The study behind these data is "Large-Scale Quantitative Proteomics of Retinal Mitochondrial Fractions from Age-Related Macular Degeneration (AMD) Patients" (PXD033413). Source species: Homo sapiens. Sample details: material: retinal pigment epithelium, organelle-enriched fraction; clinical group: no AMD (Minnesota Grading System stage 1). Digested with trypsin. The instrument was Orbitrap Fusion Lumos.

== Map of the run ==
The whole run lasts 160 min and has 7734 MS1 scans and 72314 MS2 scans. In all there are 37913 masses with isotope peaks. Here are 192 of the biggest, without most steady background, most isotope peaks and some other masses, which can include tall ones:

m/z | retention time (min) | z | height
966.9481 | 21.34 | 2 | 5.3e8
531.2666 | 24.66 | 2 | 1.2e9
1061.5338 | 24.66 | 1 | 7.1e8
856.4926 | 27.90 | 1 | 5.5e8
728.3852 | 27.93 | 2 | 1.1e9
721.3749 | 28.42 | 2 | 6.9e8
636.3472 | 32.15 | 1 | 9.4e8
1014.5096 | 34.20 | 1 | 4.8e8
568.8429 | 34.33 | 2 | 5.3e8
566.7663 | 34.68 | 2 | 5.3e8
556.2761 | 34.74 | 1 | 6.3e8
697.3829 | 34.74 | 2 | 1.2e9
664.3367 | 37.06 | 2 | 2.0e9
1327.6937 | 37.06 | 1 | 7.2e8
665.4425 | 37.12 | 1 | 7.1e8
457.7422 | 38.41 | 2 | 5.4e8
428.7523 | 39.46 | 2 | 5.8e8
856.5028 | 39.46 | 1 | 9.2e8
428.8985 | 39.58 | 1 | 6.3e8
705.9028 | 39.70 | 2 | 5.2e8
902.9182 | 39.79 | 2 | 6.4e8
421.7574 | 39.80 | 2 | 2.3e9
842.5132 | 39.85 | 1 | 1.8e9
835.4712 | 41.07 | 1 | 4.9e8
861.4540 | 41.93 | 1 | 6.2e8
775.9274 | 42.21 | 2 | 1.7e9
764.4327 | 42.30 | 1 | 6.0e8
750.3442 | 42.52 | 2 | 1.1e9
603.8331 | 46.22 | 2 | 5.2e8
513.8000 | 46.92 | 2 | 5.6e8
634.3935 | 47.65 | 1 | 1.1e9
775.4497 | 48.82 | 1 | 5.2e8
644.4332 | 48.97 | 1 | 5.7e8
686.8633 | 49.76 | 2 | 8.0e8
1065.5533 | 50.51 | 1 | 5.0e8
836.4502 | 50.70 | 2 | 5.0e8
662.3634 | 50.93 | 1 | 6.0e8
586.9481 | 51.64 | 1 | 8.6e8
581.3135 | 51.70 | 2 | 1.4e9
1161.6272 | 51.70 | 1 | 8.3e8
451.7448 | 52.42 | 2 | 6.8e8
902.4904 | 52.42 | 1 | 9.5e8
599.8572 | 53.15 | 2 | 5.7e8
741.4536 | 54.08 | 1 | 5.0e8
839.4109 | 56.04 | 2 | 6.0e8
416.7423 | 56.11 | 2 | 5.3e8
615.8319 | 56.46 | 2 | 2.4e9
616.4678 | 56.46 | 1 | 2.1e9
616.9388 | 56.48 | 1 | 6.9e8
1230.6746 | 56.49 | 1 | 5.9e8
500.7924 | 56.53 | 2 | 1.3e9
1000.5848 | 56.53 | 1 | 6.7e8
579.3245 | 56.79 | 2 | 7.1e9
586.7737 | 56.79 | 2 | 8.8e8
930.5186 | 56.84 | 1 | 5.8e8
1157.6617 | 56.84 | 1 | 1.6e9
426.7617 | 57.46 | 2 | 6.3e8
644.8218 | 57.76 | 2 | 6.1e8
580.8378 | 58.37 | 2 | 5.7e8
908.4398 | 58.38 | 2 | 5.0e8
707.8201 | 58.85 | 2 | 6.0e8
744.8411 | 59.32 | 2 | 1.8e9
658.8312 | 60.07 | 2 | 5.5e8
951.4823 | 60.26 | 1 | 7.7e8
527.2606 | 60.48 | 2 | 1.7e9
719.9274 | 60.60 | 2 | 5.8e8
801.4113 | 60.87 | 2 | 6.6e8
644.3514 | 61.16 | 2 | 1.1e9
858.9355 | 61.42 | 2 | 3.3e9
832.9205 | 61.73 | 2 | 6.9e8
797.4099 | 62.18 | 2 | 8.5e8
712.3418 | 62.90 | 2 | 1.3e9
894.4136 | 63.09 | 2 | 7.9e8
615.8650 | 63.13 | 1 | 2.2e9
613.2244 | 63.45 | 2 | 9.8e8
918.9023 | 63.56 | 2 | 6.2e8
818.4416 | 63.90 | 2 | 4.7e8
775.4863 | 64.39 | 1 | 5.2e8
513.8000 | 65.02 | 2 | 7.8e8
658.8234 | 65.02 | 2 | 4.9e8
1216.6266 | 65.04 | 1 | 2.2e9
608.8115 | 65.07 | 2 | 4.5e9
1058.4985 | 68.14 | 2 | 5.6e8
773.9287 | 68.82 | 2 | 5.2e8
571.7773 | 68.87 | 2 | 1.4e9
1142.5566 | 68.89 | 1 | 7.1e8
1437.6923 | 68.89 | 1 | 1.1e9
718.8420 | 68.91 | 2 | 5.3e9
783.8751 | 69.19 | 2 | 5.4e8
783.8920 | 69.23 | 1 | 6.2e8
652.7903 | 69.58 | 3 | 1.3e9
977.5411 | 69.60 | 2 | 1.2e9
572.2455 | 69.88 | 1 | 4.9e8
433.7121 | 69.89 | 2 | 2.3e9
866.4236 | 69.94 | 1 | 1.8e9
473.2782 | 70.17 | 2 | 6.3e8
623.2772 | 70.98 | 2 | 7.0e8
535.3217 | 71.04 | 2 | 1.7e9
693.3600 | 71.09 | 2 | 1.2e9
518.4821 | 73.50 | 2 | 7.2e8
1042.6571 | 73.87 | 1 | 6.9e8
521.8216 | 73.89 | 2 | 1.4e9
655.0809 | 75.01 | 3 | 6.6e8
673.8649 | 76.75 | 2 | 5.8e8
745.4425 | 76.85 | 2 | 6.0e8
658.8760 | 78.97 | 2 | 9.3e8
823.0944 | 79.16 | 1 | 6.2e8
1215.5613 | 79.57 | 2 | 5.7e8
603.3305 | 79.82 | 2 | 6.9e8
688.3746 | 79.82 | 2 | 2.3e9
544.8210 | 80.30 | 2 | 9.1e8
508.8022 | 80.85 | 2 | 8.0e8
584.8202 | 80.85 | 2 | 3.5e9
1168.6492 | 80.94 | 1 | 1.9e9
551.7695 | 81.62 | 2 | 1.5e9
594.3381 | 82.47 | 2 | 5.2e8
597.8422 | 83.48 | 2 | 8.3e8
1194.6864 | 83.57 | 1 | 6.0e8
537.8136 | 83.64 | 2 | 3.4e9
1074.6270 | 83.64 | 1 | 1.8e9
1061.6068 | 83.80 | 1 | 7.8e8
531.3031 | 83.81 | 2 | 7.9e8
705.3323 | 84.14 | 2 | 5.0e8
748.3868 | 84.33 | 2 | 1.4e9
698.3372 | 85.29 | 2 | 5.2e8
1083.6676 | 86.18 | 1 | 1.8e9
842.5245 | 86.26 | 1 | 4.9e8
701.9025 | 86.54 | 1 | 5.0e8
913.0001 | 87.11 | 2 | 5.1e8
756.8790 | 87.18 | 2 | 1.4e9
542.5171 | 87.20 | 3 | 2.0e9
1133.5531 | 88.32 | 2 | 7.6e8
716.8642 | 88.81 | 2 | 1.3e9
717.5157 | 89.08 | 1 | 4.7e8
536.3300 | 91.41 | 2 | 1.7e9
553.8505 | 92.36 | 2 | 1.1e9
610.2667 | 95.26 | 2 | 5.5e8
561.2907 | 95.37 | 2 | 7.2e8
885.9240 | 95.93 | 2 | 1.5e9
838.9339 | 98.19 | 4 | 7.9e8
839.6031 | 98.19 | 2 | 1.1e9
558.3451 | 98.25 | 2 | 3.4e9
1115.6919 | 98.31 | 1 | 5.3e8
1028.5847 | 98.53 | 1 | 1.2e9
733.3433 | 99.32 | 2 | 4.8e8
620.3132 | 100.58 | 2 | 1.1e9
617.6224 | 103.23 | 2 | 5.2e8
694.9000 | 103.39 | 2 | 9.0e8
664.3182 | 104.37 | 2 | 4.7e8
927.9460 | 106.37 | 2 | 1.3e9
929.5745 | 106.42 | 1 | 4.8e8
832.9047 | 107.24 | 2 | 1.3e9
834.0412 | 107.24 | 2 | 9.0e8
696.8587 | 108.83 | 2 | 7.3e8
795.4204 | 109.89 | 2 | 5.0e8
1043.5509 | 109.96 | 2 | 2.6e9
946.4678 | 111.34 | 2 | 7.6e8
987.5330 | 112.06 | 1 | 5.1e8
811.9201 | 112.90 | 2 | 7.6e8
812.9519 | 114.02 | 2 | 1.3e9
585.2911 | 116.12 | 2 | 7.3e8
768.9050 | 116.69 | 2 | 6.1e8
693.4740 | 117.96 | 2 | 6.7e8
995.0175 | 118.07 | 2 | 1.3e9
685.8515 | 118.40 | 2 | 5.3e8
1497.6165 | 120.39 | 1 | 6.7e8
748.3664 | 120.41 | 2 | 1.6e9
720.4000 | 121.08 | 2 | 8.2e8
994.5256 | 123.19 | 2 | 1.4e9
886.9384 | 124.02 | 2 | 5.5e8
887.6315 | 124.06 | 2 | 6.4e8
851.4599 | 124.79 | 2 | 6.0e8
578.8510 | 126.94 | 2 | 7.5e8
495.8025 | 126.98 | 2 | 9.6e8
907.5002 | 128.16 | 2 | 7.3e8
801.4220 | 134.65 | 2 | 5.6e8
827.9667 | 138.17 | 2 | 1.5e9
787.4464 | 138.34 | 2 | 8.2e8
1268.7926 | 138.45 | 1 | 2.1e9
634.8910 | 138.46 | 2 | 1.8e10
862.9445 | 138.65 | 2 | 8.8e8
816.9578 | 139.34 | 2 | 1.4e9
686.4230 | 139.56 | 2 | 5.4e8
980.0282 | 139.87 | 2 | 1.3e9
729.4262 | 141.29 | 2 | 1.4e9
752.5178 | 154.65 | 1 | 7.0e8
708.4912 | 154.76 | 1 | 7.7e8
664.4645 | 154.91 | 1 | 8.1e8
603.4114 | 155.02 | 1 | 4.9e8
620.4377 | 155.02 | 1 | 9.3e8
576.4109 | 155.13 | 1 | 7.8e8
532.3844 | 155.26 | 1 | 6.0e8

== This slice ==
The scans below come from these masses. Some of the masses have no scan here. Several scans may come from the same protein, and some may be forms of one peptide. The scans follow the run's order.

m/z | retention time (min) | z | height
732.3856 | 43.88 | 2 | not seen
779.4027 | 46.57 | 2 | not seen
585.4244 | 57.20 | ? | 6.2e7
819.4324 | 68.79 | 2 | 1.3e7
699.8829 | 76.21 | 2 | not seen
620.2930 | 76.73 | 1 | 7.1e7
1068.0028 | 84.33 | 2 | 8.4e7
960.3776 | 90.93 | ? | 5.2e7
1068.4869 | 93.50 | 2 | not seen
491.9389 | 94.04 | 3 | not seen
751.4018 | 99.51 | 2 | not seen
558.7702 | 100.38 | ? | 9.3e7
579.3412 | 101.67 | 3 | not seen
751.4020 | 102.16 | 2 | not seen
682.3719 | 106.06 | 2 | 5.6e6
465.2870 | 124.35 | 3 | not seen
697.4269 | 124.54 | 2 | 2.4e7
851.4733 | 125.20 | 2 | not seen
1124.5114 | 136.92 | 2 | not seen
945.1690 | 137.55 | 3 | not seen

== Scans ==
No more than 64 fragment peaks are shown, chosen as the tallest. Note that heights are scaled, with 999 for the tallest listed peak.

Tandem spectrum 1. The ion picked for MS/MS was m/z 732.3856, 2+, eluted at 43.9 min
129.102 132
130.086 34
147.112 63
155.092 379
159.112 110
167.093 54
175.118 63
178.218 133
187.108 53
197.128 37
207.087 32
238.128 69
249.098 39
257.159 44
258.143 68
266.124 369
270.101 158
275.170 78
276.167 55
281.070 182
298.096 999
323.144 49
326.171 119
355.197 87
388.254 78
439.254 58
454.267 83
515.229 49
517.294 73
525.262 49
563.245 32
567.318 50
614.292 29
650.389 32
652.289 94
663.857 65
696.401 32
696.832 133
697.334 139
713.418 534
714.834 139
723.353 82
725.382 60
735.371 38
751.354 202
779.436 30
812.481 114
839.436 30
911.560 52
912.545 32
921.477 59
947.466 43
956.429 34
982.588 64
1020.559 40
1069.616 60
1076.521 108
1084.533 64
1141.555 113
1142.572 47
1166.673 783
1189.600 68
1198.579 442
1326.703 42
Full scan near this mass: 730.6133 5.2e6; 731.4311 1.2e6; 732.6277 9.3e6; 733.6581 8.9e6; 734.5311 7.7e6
Leading candidate: HC[Carbamidomethyl]PSAVVPVELQK
Assignment confidence: confident, 99%
Fragment annotation: 129.102 -> y1-H2O, 130.086 -> y1-NH3, 147.112 -> y1, 197.128 -> VP internal, 257.159 -> y2-H2O, 258.143 -> y2-NH3, 270.101 -> a2, 275.170 -> y2, 298.096 -> b2, 326.171 -> PVE internal, 355.197 -> PSAV internal, 388.254 -> y3, 439.254 -> PVEL internal, 454.267 -> PSAVV internal, 517.294 -> y4, 652.289 -> b6, 663.857 -> y12^2+, 713.418 -> y6, 723.353 -> a7, 751.354 -> b7, 812.481 -> y7, 911.560 -> y8, 947.466 -> b9, 982.588 -> y9, 1069.616 -> y10, 1076.521 -> b10, 1166.673 -> y11, 1189.600 -> b11, 1326.703 -> y12

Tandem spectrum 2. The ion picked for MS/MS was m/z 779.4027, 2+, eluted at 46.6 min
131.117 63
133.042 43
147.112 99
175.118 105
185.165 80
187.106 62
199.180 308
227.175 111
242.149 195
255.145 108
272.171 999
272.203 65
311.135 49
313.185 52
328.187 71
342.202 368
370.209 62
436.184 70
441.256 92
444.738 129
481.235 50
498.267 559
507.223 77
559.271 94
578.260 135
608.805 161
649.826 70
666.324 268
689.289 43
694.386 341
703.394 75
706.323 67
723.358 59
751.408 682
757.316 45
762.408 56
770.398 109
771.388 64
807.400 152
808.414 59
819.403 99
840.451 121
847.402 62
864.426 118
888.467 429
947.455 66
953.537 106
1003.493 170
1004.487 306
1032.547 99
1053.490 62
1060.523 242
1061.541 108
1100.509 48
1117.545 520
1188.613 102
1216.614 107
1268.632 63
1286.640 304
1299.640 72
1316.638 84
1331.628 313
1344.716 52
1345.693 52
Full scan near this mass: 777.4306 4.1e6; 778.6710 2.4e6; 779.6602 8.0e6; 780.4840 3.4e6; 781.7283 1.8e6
Leading candidate: LQQALGQLQAAC[Carbamidomethyl]EK
Assignment confidence: confident, 99%
Fragment annotation: 133.042 -> imm(C(cam)), 147.112 -> y1, 242.149 -> b2, 313.185 -> QAL internal, 370.209 -> b3, 436.184 -> y3, 507.223 -> y4, 578.260 -> y5, 649.826 -> y12-H2O^2+, 689.289 -> y6-NH3, 706.323 -> y6, 770.398 -> parent-H2O^2+, 819.403 -> y7, 947.455 -> y8, 1004.487 -> y9, 1117.545 -> y10, 1188.613 -> y11, 1299.640 -> y12-NH3, 1316.638 -> y12

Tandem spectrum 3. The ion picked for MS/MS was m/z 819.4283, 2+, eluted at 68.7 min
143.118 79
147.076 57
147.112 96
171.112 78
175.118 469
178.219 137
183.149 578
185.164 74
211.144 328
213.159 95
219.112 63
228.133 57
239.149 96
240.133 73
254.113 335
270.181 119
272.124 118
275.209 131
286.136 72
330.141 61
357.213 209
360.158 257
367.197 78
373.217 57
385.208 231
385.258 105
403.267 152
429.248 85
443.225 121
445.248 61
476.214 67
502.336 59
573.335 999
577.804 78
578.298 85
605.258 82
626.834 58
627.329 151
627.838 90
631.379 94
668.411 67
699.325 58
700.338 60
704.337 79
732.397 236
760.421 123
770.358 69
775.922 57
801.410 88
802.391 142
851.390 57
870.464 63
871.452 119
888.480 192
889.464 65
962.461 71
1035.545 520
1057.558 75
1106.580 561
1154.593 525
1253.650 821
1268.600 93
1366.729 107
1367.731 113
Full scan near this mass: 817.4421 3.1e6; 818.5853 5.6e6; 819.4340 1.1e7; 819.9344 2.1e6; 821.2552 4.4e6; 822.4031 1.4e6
Leading candidate: SSPIFAFQEEVQKK
Assignment confidence: confident, 99%
Fragment annotation: 147.076 -> a2, 147.112 -> y1, 183.149 -> PI-CO internal, 211.144 -> PI internal, 219.112 -> FA internal, 228.133 -> VQ internal, 254.113 -> b3-H2O, 272.124 -> b3, 275.209 -> y2, 357.213 -> a4, 367.197 -> b4-H2O, 385.208 -> b4, 385.258 -> y3-H2O, 403.267 -> y3, 429.248 -> PIFA internal, 476.214 -> AFQE internal, 502.336 -> y4, 627.329 -> y10^2+, 631.379 -> y5, 732.397 -> y12^2+, 760.421 -> y6, 775.922 -> y13^2+, 870.464 -> y7-H2O, 871.452 -> y7-NH3, 888.480 -> y7, 1035.545 -> y8, 1106.580 -> y9, 1253.650 -> y10, 1366.729 -> y11, 1367.731 -> y11 M+1

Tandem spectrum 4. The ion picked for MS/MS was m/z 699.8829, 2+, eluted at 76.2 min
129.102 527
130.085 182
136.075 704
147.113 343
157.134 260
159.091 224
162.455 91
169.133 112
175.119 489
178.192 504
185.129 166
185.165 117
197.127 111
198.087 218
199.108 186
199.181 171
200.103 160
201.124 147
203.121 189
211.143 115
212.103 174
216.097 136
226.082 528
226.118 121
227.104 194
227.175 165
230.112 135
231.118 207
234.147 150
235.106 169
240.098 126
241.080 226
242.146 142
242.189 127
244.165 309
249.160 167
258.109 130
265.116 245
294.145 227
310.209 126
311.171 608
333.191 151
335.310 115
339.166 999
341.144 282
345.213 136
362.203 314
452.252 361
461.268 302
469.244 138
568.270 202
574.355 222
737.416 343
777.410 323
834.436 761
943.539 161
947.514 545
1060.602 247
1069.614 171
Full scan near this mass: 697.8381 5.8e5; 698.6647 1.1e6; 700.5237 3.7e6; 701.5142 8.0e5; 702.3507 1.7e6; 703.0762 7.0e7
Leading candidate: D[Dehydrated]QLLLGPTYATPK
Assignment confidence: probable, 90%
Fragment annotation: 129.102 -> y1-H2O, 130.085 -> y1-NH3, 136.075 -> imm(Y), 147.113 -> y1, 198.087 -> a2, 199.108 -> PT internal, 199.181 -> LL-CO internal, 226.082 -> b2, 227.175 -> LL internal, 235.106 -> YA internal, 244.165 -> y2, 265.116 -> TY internal, 311.171 -> a3, 339.166 -> b3, 345.213 -> y3, 452.252 -> b4, 777.410 -> y7, 834.436 -> y8, 947.514 -> y9, 1060.602 -> y10

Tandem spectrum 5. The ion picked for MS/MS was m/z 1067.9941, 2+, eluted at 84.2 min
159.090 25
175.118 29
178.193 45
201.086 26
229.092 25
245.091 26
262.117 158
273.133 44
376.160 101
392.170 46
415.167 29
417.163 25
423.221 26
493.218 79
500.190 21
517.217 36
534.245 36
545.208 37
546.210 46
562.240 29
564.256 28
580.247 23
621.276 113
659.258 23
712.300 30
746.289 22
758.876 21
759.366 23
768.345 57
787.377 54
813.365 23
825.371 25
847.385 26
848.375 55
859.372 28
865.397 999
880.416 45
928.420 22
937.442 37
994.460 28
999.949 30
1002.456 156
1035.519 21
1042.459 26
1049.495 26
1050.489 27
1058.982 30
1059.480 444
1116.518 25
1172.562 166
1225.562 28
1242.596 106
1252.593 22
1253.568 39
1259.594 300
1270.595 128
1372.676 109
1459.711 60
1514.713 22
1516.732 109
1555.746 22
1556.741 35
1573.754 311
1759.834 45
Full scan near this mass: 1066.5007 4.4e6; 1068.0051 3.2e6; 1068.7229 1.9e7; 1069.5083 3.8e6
Leading candidate: FNNWGGSLSLGHPFGATGC[Carbamidomethyl]R
Assignment confidence: confident, 99%
Fragment annotation: 159.090 -> imm(W), 175.118 -> y1, 229.092 -> NN internal, 245.091 -> b2-NH3, 262.117 -> b2, 376.160 -> b3, 392.170 -> y3, 493.218 -> y4, 534.245 -> a4, 562.240 -> b4, 564.256 -> y5, 621.276 -> y6, 659.258 -> b6-NH3, 746.289 -> b7-NH3, 758.876 -> y15^2+, 768.345 -> y7, 787.377 -> y16^2+, 847.385 -> y8-H2O, 848.375 -> y8-NH3, 859.372 -> b8-NH3, 865.397 -> y8, 880.416 -> y17^2+, 937.442 -> y18^2+, 994.460 -> y19^2+, 1002.456 -> y9, 1042.459 -> y10-NH3, 1058.982 -> parent-H2O^2+, 1059.480 -> y10, 1116.518 -> b11-NH3, 1172.562 -> y11, 1242.596 -> a12, 1252.593 -> b12-H2O, 1253.568 -> b12-NH3, 1259.594 -> y12, 1270.595 -> b12, 1372.676 -> y13, 1459.711 -> y14, 1514.713 -> b14, 1516.732 -> y15, 1555.746 -> y16-H2O, 1556.741 -> y16-H2O M+1, 1573.754 -> y16, 1759.834 -> y17

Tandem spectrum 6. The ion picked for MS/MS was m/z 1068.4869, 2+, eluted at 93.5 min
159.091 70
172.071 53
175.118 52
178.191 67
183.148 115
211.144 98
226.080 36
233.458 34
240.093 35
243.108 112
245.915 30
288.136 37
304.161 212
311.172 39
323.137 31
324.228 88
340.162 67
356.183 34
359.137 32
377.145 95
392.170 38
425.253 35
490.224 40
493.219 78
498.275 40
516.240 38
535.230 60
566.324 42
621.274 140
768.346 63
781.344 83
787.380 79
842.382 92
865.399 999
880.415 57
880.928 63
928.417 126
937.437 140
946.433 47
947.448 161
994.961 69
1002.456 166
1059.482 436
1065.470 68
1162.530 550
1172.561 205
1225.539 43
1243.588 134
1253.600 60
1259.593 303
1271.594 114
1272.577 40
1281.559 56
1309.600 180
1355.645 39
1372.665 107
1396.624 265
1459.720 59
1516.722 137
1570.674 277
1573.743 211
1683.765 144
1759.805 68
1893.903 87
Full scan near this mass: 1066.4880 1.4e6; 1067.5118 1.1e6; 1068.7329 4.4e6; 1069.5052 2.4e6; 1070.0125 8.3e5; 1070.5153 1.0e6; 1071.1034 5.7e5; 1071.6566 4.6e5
Compared with scan 5, this peptide measures about 0.99 Da heavier. Shared peaks include that scan's y13, y14, y15, y16, y16^2+, y17, y17^2+ and y18^2+. Moved by the same mass, divided by the ion's charge: scan 5's b3 to 377.145, b12 to 1271.594, y19^2+ to 994.961.
Leading candidate: FN[Deamidated]NWGGSLSLGHPFGATGC[Carbamidomethyl]R
Assignment confidence: probable, 95%
Fragment annotation: 159.091 -> imm(W), 175.118 -> y1, 359.137 -> b3-H2O, 377.145 -> b3, 392.170 -> y3, 493.219 -> y4, 621.274 -> y6, 768.346 -> y7, 787.380 -> y16^2+, 865.399 -> y8, 880.415 -> y17^2+, 937.437 -> y18^2+, 994.961 -> y19^2+, 1002.456 -> y9, 1059.482 -> y10, 1172.561 -> y11, 1243.588 -> a12, 1259.593 -> y12, 1271.594 -> b12, 1355.645 -> y13-NH3, 1372.665 -> y13, 1459.720 -> y14, 1516.722 -> y15, 1573.743 -> y16, 1759.805 -> y17

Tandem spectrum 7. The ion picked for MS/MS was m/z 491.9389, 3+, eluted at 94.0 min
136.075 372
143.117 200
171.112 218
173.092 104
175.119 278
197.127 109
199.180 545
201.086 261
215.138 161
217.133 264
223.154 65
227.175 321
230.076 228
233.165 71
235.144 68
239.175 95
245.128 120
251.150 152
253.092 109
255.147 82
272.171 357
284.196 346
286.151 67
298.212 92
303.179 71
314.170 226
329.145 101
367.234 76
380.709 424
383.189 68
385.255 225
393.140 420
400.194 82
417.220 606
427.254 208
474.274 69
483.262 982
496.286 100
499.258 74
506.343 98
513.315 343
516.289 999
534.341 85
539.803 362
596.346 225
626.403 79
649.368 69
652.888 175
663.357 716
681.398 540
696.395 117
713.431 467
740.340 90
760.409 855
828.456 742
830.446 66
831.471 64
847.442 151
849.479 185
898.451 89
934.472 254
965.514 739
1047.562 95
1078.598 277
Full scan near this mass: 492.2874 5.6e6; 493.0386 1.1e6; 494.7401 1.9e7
Leading candidate: LLAELSSPFVNQR
Assignment confidence: confident, 99%
Fragment annotation: 175.119 -> y1, 199.180 -> a2, 227.175 -> b2, 286.151 -> y2-NH3, 298.212 -> b3, 303.179 -> y2, 314.170 -> LAE internal, 380.709 -> y6^2+, 400.194 -> y3-NH3, 417.220 -> y3, 427.254 -> b4, 499.258 -> y4-NH3, 516.289 -> y4, 663.357 -> y5, 696.395 -> b7-H2O, 760.409 -> y6, 847.442 -> y7, 934.472 -> y8, 1047.562 -> y9
Likely interfering peptide: LGLLLHDSIQIPR, charge 3, m/z 492.30; its peaks: 171.112 -> b2, 272.171 -> y2, 284.196 -> b3, 385.255 -> y3, 513.315 -> y4, 713.431 -> y6, 828.456 -> y7, 849.479 -> b8, 965.514 -> y8, 1078.598 -> y9

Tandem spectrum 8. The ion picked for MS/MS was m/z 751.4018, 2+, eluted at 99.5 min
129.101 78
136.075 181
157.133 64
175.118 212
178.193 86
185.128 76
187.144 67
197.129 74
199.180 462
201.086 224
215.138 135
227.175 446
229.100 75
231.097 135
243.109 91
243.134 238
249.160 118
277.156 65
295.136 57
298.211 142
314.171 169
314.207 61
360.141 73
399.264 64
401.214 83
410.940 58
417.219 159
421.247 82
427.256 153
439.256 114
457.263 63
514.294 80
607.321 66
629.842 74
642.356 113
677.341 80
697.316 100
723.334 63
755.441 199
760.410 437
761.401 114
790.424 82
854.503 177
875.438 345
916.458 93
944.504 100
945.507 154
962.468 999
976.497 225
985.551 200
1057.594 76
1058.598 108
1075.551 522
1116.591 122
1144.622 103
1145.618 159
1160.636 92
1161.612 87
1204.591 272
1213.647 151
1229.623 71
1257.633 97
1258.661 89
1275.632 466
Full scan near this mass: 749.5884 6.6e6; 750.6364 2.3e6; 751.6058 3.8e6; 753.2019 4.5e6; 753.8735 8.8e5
Relative to scan 7, the neutral mass is about 27.99 Da heavier. Shared peaks include that scan's b2, b3, b4, y1, y3 and y6. Shifted by that mass: that scan's y7 to 875.438, y8 to 962.468, y9 to 1075.551.
Leading candidate: LLAELSS[Formyl]PFVNQR
Assignment confidence: probable, 90%
Fragment annotation: 157.133 -> LA-CO internal, 175.118 -> y1, 185.128 -> LA internal, 199.180 -> a2, 201.086 -> AE internal, 215.138 -> EL-CO internal, 227.175 -> b2, 243.109 -> NQ internal, 243.134 -> EL internal, 298.211 -> b3, 314.171 -> LAE internal, 417.219 -> y3, 427.256 -> b4, 760.410 -> y6, 875.438 -> y7, 962.468 -> y8, 1075.551 -> y9, 1204.591 -> y10, 1275.632 -> y11

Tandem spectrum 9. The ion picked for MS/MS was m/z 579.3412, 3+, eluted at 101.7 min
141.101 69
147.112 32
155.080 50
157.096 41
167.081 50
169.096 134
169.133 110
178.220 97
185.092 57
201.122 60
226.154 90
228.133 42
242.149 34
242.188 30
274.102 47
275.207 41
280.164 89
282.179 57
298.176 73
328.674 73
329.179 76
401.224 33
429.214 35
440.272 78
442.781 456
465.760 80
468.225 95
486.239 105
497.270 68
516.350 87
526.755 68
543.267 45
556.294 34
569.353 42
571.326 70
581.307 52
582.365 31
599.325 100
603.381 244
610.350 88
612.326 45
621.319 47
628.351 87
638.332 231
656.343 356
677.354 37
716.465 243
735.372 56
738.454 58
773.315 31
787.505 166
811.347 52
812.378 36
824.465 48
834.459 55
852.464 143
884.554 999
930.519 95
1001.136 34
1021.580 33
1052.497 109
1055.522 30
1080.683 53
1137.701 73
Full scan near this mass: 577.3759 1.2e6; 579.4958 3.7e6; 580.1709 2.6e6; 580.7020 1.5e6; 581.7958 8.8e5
Leading candidate: PSIMGIGPVPAISGALKK
Assignment confidence: confident, 99%
Fragment annotation: 141.101 -> PA-CO internal, 147.112 -> y1, 155.080 -> GP internal, 157.096 -> a2, 167.081 -> b2-H2O, 169.096 -> PA internal, 185.092 -> b2, 201.122 -> SI internal, 228.133 -> GIG internal, 242.149 -> GAL internal, 242.188 -> LK internal, 275.207 -> y2, 280.164 -> b3-H2O, 282.179 -> PAI internal, 298.176 -> b3, 329.179 -> AISG internal, 401.224 -> a4, 429.214 -> b4, 442.781 -> y9^2+, 468.225 -> b5-H2O, 486.239 -> b5, 497.270 -> PAISGA internal, 516.350 -> y5, 569.353 -> y12^2+, 571.326 -> a6, 581.307 -> b6-H2O, 599.325 -> b6, 603.381 -> y6, 628.351 -> a7, 638.332 -> b7-H2O, 656.343 -> b7, 716.465 -> y7, 787.505 -> y8, 824.465 -> a9, 834.459 -> b9-H2O, 852.464 -> b9, 884.554 -> y9, 1080.683 -> y11, 1137.701 -> y12

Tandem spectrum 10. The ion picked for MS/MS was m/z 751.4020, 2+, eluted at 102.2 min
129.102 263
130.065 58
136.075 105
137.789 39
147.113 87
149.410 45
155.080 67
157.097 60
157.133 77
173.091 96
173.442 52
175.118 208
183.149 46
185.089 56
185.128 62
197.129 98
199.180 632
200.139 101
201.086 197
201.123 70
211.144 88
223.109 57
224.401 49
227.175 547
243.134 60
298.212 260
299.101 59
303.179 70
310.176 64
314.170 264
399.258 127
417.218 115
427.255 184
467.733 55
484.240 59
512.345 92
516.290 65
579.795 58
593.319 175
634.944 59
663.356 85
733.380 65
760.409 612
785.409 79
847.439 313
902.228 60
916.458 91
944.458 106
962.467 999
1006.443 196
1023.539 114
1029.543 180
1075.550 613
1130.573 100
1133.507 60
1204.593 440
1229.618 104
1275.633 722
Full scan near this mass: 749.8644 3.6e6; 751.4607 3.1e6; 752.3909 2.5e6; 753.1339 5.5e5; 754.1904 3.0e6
Same precursor as scan 8, but 3 min later. A modification may sit on another residue here, which would move the fragments between the two sites. The peaks in common include that scan's b4, y1, y3, y6, y8, y9, y10 and y11.
Leading candidate: LLAELS[Formyl]SPFVNQR
Assignment confidence: probable, 90%
Fragment annotation: 157.133 -> LA-CO internal, 173.091 -> AE-CO internal, 175.118 -> y1, 185.128 -> LA internal, 199.180 -> a2, 201.086 -> AE internal, 227.175 -> b2, 243.134 -> EL internal, 298.212 -> b3, 303.179 -> y2, 314.170 -> LAE internal, 399.258 -> a4, 417.218 -> y3, 427.255 -> b4, 516.290 -> y4, 663.356 -> y5, 760.409 -> y6, 847.439 -> y7, 944.458 -> y8-H2O, 962.467 -> y8, 1075.550 -> y9, 1204.593 -> y10, 1275.633 -> y11

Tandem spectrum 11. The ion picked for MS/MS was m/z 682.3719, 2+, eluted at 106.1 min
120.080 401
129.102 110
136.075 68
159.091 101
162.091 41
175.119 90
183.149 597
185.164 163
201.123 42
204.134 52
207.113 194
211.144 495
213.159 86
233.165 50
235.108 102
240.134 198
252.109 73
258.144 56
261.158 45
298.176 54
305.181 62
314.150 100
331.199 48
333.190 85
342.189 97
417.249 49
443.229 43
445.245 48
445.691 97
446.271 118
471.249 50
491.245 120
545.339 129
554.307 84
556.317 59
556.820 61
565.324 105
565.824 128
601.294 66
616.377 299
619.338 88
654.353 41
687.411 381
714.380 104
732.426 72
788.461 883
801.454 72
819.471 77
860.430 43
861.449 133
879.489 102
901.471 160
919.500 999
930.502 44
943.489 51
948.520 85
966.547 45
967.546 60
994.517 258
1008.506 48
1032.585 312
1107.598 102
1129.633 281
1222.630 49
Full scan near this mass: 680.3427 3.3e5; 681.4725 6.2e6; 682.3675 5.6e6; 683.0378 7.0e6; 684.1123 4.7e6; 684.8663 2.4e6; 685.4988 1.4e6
Leading candidate: FSPLMTAAVLGTR
Assignment confidence: confident, 99%
Fragment annotation: 120.080 -> imm(F), 175.119 -> y1, 183.149 -> PL-CO internal, 185.164 -> VL-CO internal, 207.113 -> a2, 211.144 -> PL internal, 213.159 -> VL internal, 235.108 -> b2, 298.176 -> SPL internal, 314.150 -> b3-H2O, 333.190 -> y3, 417.249 -> a4, 443.229 -> PLMT internal, 445.245 -> b4, 446.271 -> y4, 545.339 -> y5, 556.317 -> y11-H2O^2+, 556.820 -> y11-H2O^2+ M+1, 565.324 -> y11^2+, 565.824 -> y11^2+ M+1, 616.377 -> y6, 687.411 -> y7, 788.461 -> y8, 919.500 -> y9, 1032.585 -> y10, 1129.633 -> y11

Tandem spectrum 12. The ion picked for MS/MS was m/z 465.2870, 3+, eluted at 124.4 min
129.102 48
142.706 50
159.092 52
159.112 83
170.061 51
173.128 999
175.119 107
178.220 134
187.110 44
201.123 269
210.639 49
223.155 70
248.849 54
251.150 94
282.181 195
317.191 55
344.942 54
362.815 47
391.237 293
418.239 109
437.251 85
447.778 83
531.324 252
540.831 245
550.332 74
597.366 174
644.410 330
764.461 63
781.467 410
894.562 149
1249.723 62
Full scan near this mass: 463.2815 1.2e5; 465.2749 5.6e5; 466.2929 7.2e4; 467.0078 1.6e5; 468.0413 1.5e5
Leading candidate: SLISVIHLITAAR
Assignment confidence: confident, 99%
Fragment annotation: 173.128 -> a2, 175.119 -> y1, 201.123 -> b2, 223.155 -> IH-CO internal, 251.150 -> IH internal, 317.191 -> y3, 391.237 -> y7^2+, 418.239 -> y4, 437.251 -> SVIH internal, 447.778 -> y8^2+, 531.324 -> y5, 540.831 -> y10^2+, 597.366 -> y11^2+, 644.410 -> y6, 781.467 -> y7

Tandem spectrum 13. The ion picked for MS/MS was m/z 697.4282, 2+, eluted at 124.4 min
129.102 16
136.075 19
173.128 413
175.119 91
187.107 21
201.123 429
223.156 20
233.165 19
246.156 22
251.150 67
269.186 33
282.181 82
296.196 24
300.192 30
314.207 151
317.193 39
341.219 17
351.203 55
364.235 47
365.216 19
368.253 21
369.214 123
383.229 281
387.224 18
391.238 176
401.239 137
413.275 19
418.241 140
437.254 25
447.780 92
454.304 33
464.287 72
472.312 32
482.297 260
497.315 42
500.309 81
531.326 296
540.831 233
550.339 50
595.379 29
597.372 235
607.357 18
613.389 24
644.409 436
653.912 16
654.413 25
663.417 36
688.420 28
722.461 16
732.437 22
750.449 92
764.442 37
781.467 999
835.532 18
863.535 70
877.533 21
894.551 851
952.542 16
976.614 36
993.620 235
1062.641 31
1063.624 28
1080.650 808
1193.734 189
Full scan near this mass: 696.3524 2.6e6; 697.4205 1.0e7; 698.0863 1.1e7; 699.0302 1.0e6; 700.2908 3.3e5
Same neutral mass as scan 12, at another charge and at about the same time. Recurring here: scan 12's y4, y5, y6, y7, y7^2+, y8^2+, y10^2+ and y11^2+.
Leading candidate: SLISVIHLITAAR
Assignment confidence: confident, 99%
Fragment annotation: 173.128 -> a2, 175.119 -> y1, 187.107 -> SV internal, 201.123 -> b2, 223.156 -> IH-CO internal, 246.156 -> y2, 251.150 -> IH internal, 282.181 -> ISV-H2O internal, 296.196 -> b3-H2O, 300.192 -> ISV internal, 314.207 -> b3, 317.193 -> y3, 364.235 -> IHL internal, 383.229 -> b4-H2O, 391.238 -> y7^2+, 401.239 -> b4, 413.275 -> LISV internal, 418.241 -> y4, 437.254 -> SVIH internal, 447.780 -> y8^2+, 472.312 -> a5, 482.297 -> b5-H2O, 497.315 -> y9^2+, 500.309 -> b5, 531.326 -> y5, 540.831 -> y10^2+, 595.379 -> b6-H2O, 597.372 -> y11^2+, 613.389 -> b6, 644.409 -> y6, 653.912 -> y12^2+, 654.413 -> y12^2+ M+1, 688.420 -> parent-H2O^2+, 732.437 -> b7-H2O, 750.449 -> b7, 764.442 -> y7-NH3, 781.467 -> y7, 863.535 -> b8, 877.533 -> y8-NH3, 894.551 -> y8, 976.614 -> b9, 993.620 -> y9, 1062.641 -> y10-H2O, 1063.624 -> y10-NH3, 1080.650 -> y10, 1193.734 -> y11

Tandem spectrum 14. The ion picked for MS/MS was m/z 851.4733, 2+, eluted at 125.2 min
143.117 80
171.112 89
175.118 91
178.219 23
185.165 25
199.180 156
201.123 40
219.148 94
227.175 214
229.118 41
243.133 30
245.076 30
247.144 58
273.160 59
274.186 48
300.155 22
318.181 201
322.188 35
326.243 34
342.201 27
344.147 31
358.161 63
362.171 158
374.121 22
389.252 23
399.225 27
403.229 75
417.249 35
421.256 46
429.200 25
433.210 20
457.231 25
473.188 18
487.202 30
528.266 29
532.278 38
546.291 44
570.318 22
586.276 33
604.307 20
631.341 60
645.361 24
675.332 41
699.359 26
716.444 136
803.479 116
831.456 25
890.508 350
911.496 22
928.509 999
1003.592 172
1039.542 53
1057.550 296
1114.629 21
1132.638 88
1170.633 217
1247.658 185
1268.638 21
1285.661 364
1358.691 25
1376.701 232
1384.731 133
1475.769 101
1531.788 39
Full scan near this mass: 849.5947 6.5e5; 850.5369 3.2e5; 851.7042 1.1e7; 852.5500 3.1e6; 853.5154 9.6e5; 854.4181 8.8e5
Leading candidate: ILVEDELSSPVVVFR
Assignment confidence: confident, 99%
Fragment annotation: 175.118 -> y1, 199.180 -> a2, 227.175 -> b2, 322.188 -> y2, 326.243 -> b3, 342.201 -> LVE internal, 344.147 -> VED internal, 358.161 -> DEL internal, 374.121 -> EDE internal, 421.256 -> y3, 457.231 -> LVED internal, 473.188 -> VEDE internal, 487.202 -> EDEL internal, 570.318 -> b5, 699.359 -> b6, 716.444 -> y6, 803.479 -> y7, 890.508 -> y8, 1003.592 -> y9, 1114.629 -> y10-H2O, 1132.638 -> y10, 1247.658 -> y11, 1358.691 -> y12-H2O, 1376.701 -> y12, 1475.769 -> y13
Likely interfering peptide: AVFVDLEPTVIDEVR, charge 2, m/z 851.45; its peaks: 171.112 -> b2, 274.186 -> y2, 318.181 -> b3, 403.229 -> y3, 417.249 -> b4, 532.278 -> b5, 631.341 -> y5, 645.361 -> b6, 831.456 -> y7, 928.509 -> y8, 1057.550 -> y9, 1170.633 -> y10, 1285.661 -> y11, 1384.731 -> y12

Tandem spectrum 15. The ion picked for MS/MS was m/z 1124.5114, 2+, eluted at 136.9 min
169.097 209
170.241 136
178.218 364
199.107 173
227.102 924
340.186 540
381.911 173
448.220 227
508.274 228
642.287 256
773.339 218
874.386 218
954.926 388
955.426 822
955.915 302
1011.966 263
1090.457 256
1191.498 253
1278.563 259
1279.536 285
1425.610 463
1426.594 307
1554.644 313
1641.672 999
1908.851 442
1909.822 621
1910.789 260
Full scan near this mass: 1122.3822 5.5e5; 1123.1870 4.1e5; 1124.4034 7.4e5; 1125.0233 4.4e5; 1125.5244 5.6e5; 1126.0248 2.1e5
Leading candidate: PELPAVSEFSTSETMGHSADR
Assignment confidence: confident, 99%
Fragment annotation: 169.097 -> PA internal, 199.107 -> a2, 227.102 -> b2, 340.186 -> b3, 448.220 -> y4, 508.274 -> b5, 642.287 -> y6, 773.339 -> y7, 874.386 -> y8, 954.926 -> y18^2+, 955.426 -> y18^2+ M+1, 1090.457 -> y10, 1191.498 -> y11, 1278.563 -> y12, 1425.610 -> y13, 1554.644 -> y14, 1641.672 -> y15, 1908.851 -> y18

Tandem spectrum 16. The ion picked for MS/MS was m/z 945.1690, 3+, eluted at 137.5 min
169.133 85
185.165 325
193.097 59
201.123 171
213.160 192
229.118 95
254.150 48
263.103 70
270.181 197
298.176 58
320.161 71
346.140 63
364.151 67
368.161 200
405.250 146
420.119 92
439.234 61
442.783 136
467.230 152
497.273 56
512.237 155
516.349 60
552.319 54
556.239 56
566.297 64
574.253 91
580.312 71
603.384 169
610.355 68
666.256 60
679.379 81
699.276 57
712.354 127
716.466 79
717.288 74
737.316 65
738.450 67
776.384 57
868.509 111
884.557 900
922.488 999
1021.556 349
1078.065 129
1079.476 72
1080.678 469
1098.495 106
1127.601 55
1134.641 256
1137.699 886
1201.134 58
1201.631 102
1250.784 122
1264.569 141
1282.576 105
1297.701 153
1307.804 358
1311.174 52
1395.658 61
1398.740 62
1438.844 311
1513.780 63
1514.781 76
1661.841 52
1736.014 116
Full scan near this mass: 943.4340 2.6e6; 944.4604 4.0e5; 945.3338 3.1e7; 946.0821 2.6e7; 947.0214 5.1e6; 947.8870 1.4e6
Against scan 9, the neutral mass is about 1097.48 Da heavier. Shared peaks include that scan's y5, y6, y7, y9, y9^2+, y11 and y12. Shifted by that mass: that scan's b2 to 1282.576 (b12 here), b3 to 1395.658 (b13 here).
Leading candidate: IVGYFVSGC[Carbamidomethyl]DPSIMGIGPVPAISGALKK
Assignment confidence: confident, 99%
Fragment annotation: 185.165 -> a2, 201.123 -> SI internal, 213.160 -> b2, 254.150 -> GPV internal, 270.181 -> b3, 298.176 -> PSI internal, 320.161 -> VGY internal, 368.161 -> GYF internal, 420.119 -> SGC[Carbamidomethyl]D internal, 442.783 -> y9^2+, 467.230 -> VGYF internal, 497.273 -> PAISGA internal, 516.349 -> y5, 552.319 -> a5, 580.312 -> b5, 603.384 -> y6, 679.379 -> b6, 716.466 -> y7, 868.509 -> y18^2+, 884.557 -> y9, 1078.065 -> y22^2+, 1080.678 -> y11, 1098.495 -> b10, 1127.601 -> y23^2+, 1137.699 -> y12, 1201.134 -> y24^2+, 1201.631 -> y24^2+ M+1, 1250.784 -> y13, 1264.569 -> b12-H2O, 1282.576 -> b12, 1307.804 -> y14, 1311.174 -> y26^2+, 1395.658 -> b13, 1438.844 -> y15, 1736.014 -> y18

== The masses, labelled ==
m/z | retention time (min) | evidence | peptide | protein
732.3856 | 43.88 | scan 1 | HC[Carbamidomethyl]PSAVVPVELQK | FAM120A
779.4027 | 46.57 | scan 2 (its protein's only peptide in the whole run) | LQQALGQLQAAC[Carbamidomethyl]EK | AMOTL2 (rests on one peptide)
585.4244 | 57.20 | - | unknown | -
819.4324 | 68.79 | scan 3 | SSPIFAFQEEVQKK | SLC46A3
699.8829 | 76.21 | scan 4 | D[Dehydrated]QLLLGPTYATPK | HADHB
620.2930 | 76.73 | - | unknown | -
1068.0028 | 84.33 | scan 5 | FNNWGGSLSLGHPFGATGC[Carbamidomethyl]R | HADHB
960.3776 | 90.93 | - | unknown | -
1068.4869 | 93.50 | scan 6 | FN[Deamidated]NWGGSLSLGHPFGATGC[Carbamidomethyl]R | HADHB
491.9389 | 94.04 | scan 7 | LLAELSSPFVNQR | TLCD4
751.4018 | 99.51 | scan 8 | LLAELSS[Formyl]PFVNQR | TLCD4
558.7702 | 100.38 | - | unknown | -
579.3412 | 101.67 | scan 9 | PSIMGIGPVPAISGALKK | ACAA2
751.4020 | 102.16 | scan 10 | LLAELS[Formyl]SPFVNQR | TLCD4
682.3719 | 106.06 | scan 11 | FSPLMTAAVLGTR | PDXDC1
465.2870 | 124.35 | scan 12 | SLISVIHLITAAR | CDIPT
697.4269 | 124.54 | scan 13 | SLISVIHLITAAR | CDIPT
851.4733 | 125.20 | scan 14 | ILVEDELSSPVVVFR | PDXDC1 (or a close relative)
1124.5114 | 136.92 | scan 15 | PELPAVSEFSTSETMGHSADR | HADHB
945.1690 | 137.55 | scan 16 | IVGYFVSGC[Carbamidomethyl]DPSIMGIGPVPAISGALKK | ACAA2

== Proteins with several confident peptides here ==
- Scans 4, 5, 6 and 15: 3 peptides of Trifunctional enzyme subunit beta, mitochondrial (HADHB, P55084). These scans cover residues 209-229, 349-361 and 417-436 of its 474 residues.
- Scans 9 and 16: 2 peptides of 3-ketoacyl-CoA thiolase, mitochondrial (ACAA2, P42765). These scans cover residues 279-306 of its 397 residues.
- Scans 11 and 14: 2 peptides of Pyridoxal-dependent decarboxylase domain-containing protein 1 (PDXDC1, Q6P996). These scans cover residues 379-393 and 459-471 of its 788 residues. 1 of the peptides could also come from a close relative.